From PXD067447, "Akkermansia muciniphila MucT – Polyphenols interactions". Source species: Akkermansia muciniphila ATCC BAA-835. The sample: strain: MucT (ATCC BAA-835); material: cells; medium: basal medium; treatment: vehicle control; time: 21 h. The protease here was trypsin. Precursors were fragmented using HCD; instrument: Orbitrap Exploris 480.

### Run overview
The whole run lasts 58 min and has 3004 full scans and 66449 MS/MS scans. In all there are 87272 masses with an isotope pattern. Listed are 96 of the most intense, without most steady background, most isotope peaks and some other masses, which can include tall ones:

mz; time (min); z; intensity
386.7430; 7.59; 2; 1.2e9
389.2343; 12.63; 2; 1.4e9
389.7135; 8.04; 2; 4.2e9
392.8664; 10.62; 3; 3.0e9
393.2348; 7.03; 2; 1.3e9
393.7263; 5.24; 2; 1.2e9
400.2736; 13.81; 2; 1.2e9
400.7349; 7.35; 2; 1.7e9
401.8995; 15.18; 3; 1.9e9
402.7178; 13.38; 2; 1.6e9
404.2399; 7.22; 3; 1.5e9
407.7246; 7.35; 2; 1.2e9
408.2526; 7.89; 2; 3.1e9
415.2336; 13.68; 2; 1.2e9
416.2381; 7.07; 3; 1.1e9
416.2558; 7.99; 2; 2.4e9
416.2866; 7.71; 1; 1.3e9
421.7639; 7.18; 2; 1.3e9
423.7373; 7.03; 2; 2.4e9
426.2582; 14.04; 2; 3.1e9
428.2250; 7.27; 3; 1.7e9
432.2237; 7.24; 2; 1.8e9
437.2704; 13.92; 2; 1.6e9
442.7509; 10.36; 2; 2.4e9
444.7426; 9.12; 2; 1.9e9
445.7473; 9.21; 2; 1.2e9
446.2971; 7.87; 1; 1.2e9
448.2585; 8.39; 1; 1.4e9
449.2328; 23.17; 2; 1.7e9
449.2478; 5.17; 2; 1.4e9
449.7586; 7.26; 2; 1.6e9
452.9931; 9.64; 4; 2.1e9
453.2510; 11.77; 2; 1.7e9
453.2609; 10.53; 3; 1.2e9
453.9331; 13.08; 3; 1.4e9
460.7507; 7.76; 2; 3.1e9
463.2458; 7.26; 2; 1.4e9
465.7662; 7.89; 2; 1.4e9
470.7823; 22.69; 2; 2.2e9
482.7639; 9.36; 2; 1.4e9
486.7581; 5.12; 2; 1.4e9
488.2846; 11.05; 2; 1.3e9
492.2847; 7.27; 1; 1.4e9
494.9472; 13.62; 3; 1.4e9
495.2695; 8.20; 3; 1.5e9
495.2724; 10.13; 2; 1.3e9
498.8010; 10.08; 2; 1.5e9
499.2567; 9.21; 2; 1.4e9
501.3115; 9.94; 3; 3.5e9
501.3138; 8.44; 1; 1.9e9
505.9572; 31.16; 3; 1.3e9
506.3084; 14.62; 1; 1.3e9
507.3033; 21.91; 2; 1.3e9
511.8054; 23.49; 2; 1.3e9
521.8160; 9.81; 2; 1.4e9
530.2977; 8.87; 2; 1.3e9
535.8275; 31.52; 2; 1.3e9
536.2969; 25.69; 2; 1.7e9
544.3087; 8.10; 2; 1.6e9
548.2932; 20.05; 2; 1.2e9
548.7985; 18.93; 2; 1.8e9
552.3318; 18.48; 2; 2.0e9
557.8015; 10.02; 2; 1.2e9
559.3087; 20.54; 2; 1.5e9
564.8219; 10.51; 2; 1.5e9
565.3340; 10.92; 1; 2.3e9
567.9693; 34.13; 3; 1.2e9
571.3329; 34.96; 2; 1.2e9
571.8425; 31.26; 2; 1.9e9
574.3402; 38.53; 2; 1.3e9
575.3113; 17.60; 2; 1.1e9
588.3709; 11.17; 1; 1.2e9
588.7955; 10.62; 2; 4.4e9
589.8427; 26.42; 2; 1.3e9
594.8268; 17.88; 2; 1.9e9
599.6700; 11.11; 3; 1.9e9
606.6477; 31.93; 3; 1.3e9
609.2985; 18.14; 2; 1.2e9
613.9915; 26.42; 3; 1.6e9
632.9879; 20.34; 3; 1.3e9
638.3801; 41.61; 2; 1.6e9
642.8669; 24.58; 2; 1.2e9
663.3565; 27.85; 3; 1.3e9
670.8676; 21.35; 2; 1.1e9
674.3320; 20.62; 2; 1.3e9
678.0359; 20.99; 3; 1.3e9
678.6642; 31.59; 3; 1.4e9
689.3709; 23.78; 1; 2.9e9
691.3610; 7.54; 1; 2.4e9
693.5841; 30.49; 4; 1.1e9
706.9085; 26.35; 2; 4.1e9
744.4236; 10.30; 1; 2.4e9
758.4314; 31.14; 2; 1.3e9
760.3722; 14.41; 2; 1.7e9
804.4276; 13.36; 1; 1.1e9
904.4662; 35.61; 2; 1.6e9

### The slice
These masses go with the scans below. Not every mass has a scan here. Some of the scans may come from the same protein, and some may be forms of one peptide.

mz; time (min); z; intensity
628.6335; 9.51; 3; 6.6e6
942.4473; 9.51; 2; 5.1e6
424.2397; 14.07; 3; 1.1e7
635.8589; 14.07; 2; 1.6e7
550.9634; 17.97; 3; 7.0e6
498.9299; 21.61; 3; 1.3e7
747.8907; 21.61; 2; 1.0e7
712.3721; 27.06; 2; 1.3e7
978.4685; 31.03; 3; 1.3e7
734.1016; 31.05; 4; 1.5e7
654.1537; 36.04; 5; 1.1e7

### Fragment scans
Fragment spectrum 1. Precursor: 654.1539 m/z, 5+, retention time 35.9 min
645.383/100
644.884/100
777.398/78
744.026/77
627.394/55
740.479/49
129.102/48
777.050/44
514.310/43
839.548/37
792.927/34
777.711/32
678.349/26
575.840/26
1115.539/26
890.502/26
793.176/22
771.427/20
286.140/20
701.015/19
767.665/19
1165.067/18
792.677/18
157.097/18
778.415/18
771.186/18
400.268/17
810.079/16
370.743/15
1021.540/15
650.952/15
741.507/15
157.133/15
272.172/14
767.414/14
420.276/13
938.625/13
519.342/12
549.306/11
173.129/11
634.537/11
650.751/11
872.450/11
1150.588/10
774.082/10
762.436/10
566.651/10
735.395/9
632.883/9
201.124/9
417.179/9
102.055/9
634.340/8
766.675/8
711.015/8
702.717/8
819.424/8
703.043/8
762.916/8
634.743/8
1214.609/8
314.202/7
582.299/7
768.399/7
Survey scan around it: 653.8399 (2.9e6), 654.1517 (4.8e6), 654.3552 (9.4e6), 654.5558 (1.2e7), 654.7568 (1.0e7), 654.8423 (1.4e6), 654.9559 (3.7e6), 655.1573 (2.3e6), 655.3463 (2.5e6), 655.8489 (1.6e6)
Match: VTEKDFVKVDGRHMTPMEEVVVLLNKPR (prob. 99%)
From: Pseudouridine synthase (Amuc_0242, B2UMD6)
Peak annotations:
744.026: b19 3+
627.394: y5
740.479: y6
777.050: b20 3+
514.310: y4
839.548: y7
1115.539: b19 2+
701.015: b18 3+
1165.067: b20 2+
400.268: y3
810.079: b21 3+
370.743: y6 2+
650.952: parent-NH3 5+ M+1
272.172: y2
420.276: y7 2+
938.625: y8
519.342: y9 2+
173.129: a2
634.537: y27 5+ M+1
650.751: parent-NH3 5+
872.450: b15 2+
774.082: y20 3+
762.436: y13 2+
201.124: b2
102.055: immonium E
634.340: y27 5+
702.717: y18 3+
819.424: b7
634.743: y27 5+ M+2
1214.609: b21 2+
314.202: y5 2+

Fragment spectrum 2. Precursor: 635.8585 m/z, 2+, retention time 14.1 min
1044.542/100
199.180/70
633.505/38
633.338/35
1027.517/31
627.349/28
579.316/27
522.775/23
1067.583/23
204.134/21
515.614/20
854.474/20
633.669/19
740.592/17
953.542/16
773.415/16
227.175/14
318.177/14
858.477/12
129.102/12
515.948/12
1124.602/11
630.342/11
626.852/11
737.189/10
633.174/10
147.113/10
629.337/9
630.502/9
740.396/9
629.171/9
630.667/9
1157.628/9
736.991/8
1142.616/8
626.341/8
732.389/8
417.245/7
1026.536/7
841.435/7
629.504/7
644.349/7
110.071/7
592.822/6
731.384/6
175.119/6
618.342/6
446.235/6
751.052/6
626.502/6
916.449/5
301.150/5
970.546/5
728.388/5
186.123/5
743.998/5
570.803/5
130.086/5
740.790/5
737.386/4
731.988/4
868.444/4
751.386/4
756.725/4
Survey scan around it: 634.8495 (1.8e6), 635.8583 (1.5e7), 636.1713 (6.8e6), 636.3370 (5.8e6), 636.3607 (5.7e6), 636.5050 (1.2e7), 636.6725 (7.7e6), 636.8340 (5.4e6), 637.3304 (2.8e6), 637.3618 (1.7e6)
Match: LIGEGRVEVNGK (prob. 99%)
From: Pseudouridine synthase (Amuc_0242, B2UMD6)
Peak annotations:
1044.542: y10
199.180: a2
1027.517: y10-NH3
627.349: parent-NH3 2+
579.316: y11 2+
522.775: y10 2+
1067.583: b10
204.134: y2
854.474: b8
953.542: b9
227.175: b2
318.177: y3
858.477: y8
129.102: y1-H2O
1124.602: b11
626.852: parent-H2O 2+
147.113: y1
1157.628: y11
417.245: y4
1026.536: y10-H2O
301.150: y3-NH3
186.123: y2-H2O
570.803: y11-NH3 2+
130.086: y1-NH3

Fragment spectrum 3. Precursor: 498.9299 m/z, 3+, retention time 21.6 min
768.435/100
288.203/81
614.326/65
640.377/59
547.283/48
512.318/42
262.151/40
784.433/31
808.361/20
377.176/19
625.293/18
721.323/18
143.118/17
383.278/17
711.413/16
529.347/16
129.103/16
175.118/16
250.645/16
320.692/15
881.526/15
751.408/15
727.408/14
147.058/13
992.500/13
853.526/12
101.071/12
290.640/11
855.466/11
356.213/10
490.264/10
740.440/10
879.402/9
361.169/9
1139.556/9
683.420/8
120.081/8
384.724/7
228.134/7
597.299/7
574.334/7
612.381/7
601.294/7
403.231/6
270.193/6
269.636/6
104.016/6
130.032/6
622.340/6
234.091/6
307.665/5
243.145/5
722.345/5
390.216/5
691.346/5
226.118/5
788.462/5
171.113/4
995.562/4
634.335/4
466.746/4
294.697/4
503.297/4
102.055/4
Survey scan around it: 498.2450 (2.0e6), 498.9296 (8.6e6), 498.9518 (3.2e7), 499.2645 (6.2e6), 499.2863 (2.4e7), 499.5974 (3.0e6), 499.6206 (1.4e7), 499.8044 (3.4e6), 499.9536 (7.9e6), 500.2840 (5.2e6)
Match: INKFLASC(pam)GIDSR (prob. 90%)
From: Pseudouridine synthase (Amuc_0242, B2UMD6)
Peak annotations:
547.283: y5
262.151: y2
808.361: y7
377.176: y3
721.323: y6
175.118: y1
992.500: y9
490.264: y4
879.402: y8
361.169: y6 2+
1139.556: y10
120.081: immonium F
228.134: b2
243.145: b4-H2O 2+
390.216: internal-NKF
691.346: y12 2+
634.335: y11 2+
503.297: b4

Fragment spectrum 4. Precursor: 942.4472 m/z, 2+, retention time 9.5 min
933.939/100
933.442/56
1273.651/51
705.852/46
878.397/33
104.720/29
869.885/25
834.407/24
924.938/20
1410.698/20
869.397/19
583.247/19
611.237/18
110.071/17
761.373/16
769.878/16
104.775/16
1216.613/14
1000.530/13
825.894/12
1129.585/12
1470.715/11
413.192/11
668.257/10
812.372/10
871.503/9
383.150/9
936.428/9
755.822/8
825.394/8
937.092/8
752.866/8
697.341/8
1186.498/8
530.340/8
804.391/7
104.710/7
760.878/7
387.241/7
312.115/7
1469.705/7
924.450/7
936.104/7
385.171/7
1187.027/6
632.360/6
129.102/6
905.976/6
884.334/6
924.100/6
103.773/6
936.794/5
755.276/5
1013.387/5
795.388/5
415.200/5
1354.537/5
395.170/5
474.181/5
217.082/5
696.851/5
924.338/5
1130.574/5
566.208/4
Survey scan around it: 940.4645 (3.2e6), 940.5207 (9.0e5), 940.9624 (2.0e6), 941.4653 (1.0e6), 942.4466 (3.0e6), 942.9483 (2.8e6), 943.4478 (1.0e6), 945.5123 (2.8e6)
Match: SEEQHGSEENGGIRINK (prob. 99%)
From: Pseudouridine synthase (Amuc_0242, B2UMD6)
Peak annotations:
933.939: parent-NH3 2+
933.442: parent-H2O 2+
1273.651: y12
705.852: y13 2+
834.407: y15 2+
1410.698: y13
869.397: b16 2+
583.247: a5
611.237: b5
110.071: immonium H
761.373: y14-NH3 2+
769.878: y14 2+
1216.613: y11
1000.530: y9
825.894: y15-NH3 2+
1129.585: y10
668.257: b6
812.372: b15 2+
871.503: y8
755.822: b14 2+
825.394: y15-H2O 2+
697.341: y13-NH3 2+
530.340: y4
760.878: y14-H2O 2+
129.102: y1-H2O
884.334: b8
755.276: b7
1013.387: b9
1354.537: b13
474.181: b4
217.082: b2
696.851: y13-H2O 2+

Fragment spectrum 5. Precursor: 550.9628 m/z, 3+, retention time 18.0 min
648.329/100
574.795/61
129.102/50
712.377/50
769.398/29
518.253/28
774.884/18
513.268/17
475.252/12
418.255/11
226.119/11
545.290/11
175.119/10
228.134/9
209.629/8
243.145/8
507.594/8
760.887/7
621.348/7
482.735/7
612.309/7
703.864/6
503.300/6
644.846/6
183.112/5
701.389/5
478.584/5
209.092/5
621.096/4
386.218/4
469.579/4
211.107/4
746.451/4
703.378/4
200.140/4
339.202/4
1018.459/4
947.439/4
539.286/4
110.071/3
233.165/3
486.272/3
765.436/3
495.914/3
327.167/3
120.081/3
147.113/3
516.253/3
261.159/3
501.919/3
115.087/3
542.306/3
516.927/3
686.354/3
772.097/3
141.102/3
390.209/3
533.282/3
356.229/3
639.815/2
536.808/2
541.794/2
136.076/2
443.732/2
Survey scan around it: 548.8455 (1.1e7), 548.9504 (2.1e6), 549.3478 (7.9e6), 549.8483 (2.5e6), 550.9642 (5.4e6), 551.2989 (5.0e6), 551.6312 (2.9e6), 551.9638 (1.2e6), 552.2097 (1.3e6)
Relative to scan 3, this peptide measures about 156.10 Da heavier. The peaks in common include that scan's b2, b4 and y1. Shifted by that mass, divided by the ion's charge: that scan's y2 to 418.255 (y3 here), y3 to 533.282 (y4 here), y5 to 703.378 (y6 here), y11 2+ to 712.377 (y12 2+ here), y12 2+ to 769.398 (y13 2+ here).
Match: INKFLASC(pam)GIDSRR (prob. 75%)
From: Pseudouridine synthase (Amuc_0242, B2UMD6), if the peptide is right
Peak annotations:
648.329: y11 2+
574.795: y10 2+
712.377: y12 2+
769.398: y13 2+
518.253: y9 2+
513.268: y13 3+
475.252: y12 3+
418.255: y3
545.290: parent-NH3 3+
175.119: y1
228.134: b2
209.629: y3 2+
243.145: b4-H2O 2+
760.887: y13-NH3 2+
482.735: y8 2+
703.864: y12-NH3 2+
503.300: b4
211.107: b2-NH3
703.378: y6
200.140: a2
339.202: b3-NH3
947.439: y8-NH3
233.165: internal-FL-CO
486.272: b4-NH3
120.081: immonium F
516.253: y4-NH3
261.159: internal-FL
686.354: y6-NH3
533.282: y4
356.229: b3
639.815: y11-NH3 2+

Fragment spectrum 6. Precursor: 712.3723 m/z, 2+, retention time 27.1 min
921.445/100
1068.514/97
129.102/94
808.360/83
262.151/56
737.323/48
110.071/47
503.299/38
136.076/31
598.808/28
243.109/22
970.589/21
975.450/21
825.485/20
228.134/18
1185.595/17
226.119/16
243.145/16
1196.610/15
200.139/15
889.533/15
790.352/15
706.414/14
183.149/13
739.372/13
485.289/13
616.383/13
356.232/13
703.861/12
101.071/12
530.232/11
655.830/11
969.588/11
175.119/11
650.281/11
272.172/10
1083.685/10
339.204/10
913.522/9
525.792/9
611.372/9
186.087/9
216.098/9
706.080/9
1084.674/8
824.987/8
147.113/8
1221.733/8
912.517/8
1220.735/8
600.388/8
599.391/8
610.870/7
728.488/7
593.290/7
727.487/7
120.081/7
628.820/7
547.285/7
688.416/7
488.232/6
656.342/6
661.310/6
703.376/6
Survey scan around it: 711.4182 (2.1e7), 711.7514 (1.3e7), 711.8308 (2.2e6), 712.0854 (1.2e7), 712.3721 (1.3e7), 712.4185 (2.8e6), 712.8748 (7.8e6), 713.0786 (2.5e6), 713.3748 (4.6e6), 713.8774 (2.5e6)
Relative to scan 3, this peptide measures about 71.04 Da lighter. The peaks in common include scan 3's b2, b4, y1, y2 and y5. Shifted by that mass, divided by the ion's charge: that scan's y7 to 737.323, y8 to 808.360, y9 to 921.445, y10 to 1068.514, y11 2+ to 598.808.
Match: INKFLASCGIDSR (prob. 99%)
From: Pseudouridine synthase (Amuc_0242, B2UMD6)
Peak annotations:
921.445: y9
1068.514: y10
808.360: y8
262.151: y2
737.323: y7
503.299: b4
598.808: y11 2+
228.134: b2
243.145: internal-NK
1196.610: y11
200.139: a2
790.352: y8-H2O
485.289: b4-H2O
616.383: b5
356.232: b3
703.861: parent-NH3 2+
655.830: y12 2+
175.119: y1
339.204: b3-NH3
120.081: immonium F
547.285: y5
703.376: parent-H2O 2+
Probably mixed in: ANGLKSDLIHINQKLTIPR (3+), giving b2 186.087, b3 243.109, y2 272.172, y5 599.391, y6 727.487, b9 912.517, y8 969.588

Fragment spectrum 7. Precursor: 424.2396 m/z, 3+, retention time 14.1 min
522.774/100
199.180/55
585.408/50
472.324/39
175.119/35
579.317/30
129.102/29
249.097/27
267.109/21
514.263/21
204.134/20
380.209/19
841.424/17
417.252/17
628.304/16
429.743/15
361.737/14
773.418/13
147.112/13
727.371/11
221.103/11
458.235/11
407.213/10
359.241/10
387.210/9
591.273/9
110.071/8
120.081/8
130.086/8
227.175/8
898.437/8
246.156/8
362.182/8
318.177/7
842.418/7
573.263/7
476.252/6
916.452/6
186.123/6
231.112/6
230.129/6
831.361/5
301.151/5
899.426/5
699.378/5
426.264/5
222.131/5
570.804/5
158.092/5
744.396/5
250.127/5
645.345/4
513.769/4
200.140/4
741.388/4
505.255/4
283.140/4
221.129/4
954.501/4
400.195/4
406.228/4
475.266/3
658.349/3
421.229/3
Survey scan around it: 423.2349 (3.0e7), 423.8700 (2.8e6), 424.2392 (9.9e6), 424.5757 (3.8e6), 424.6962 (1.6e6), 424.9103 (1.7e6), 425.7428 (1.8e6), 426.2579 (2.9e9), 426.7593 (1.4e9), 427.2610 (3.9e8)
Same neutral mass as scan 2, in a different charge state and at about the same time. Recurring here: that scan's b2, y1, y2, y3, y10 2+ and y11 2+.
Match: LIGEGRVEVNGK (prob. 90%)
From: Pseudouridine synthase (Amuc_0242, B2UMD6)
Peak annotations:
522.774: y10 2+
199.180: a2
579.317: y11 2+
129.102: y1-H2O
514.263: y10-NH3 2+
204.134: y2
429.743: y8 2+
147.112: y1
130.086: y1-NH3
227.175: b2
318.177: y3
186.123: y2-H2O
301.151: y3-NH3
570.804: y11-NH3 2+
513.769: y10-H2O 2+
400.195: internal-GEGR
421.229: y8-NH3 2+

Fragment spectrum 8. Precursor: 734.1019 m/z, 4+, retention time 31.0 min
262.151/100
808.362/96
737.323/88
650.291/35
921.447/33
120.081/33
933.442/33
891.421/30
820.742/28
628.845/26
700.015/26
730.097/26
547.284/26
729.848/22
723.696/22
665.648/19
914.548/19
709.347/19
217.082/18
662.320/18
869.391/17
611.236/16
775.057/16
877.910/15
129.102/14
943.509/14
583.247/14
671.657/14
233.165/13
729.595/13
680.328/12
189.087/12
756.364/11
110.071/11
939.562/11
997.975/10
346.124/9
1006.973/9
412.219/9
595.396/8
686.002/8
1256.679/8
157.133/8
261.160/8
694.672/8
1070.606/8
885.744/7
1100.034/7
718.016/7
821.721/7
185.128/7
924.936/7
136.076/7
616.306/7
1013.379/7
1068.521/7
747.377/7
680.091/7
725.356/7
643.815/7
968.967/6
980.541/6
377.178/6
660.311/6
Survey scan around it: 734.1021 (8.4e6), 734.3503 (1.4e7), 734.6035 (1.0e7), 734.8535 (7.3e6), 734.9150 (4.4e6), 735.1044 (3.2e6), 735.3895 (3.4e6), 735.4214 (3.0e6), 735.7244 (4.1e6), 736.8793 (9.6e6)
Against scan 4, the neutral mass is about 1049.50 Da heavier. Recurring here: that scan's b2, b5, b9 and b16 2+.
Match: SEEQHGSEENGGIRINKFLASCGIDSR (prob. 99%)
From: Pseudouridine synthase (Amuc_0242, B2UMD6)
Peak annotations:
262.151: y2
808.362: y8
737.323: y7
650.291: y6
921.447: y9
120.081: immonium F
933.442: b17 2+
891.421: b25 3+
820.742: y23 3+
730.097: parent-NH3 4+ M+1
547.284: y5
729.848: parent-NH3 4+
709.347: b19 3+
217.082: b2
869.391: b16 2+
611.236: b5
775.057: y22 3+
583.247: a5
671.657: b18 3+
233.165: internal-FL-CO
729.595: parent-H2O 4+
189.087: a2
110.071: immonium H
997.975: b18-H2O 2+
346.124: b3
1006.973: b18 2+
157.133: internal-LA-CO
261.160: internal-FL
185.128: internal-LA
924.936: b17-NH3 2+
1013.379: b9
1068.521: y10
377.178: y3
Probably mixed in: VIWMSEKPLLPR (2+), giving y5 595.396, y8 939.562, y9 1070.606, y10 1256.679

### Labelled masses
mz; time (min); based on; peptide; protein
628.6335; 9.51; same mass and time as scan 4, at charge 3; SEEQHGSEENGGIRINK; Pseudouridine synthase (B2UMD6)
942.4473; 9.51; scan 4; SEEQHGSEENGGIRINK; Pseudouridine synthase (B2UMD6)
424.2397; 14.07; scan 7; LIGEGRVEVNGK; Pseudouridine synthase (B2UMD6)
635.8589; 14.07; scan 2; LIGEGRVEVNGK; Pseudouridine synthase (B2UMD6)
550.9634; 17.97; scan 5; INKFLASC(pam)GIDSRR (uncertain); Pseudouridine synthase (B2UMD6), if the peptide is right
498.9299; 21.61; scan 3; INKFLASC(pam)GIDSR; Pseudouridine synthase (B2UMD6)
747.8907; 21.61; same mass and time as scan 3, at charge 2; INKFLASC(pam)GIDSR; Pseudouridine synthase (B2UMD6)
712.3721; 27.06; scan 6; INKFLASCGIDSR; Pseudouridine synthase (B2UMD6)
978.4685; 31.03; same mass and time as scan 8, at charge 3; SEEQHGSEENGGIRINKFLASCGIDSR; Pseudouridine synthase (B2UMD6)
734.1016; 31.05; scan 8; SEEQHGSEENGGIRINKFLASCGIDSR; Pseudouridine synthase (B2UMD6)
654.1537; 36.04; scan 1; VTEKDFVKVDGRHMTPMEEVVVLLNKPR; Pseudouridine synthase (B2UMD6)

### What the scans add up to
- Scans 1, 2, 3, 4, 6, 7 and 8: 5 peptides of Pseudouridine synthase (Amuc_0242, B2UMD6). These scans cover residues 2-28, 34-45 and 54-81 of its 467 residues. Scan 5 may belong here too.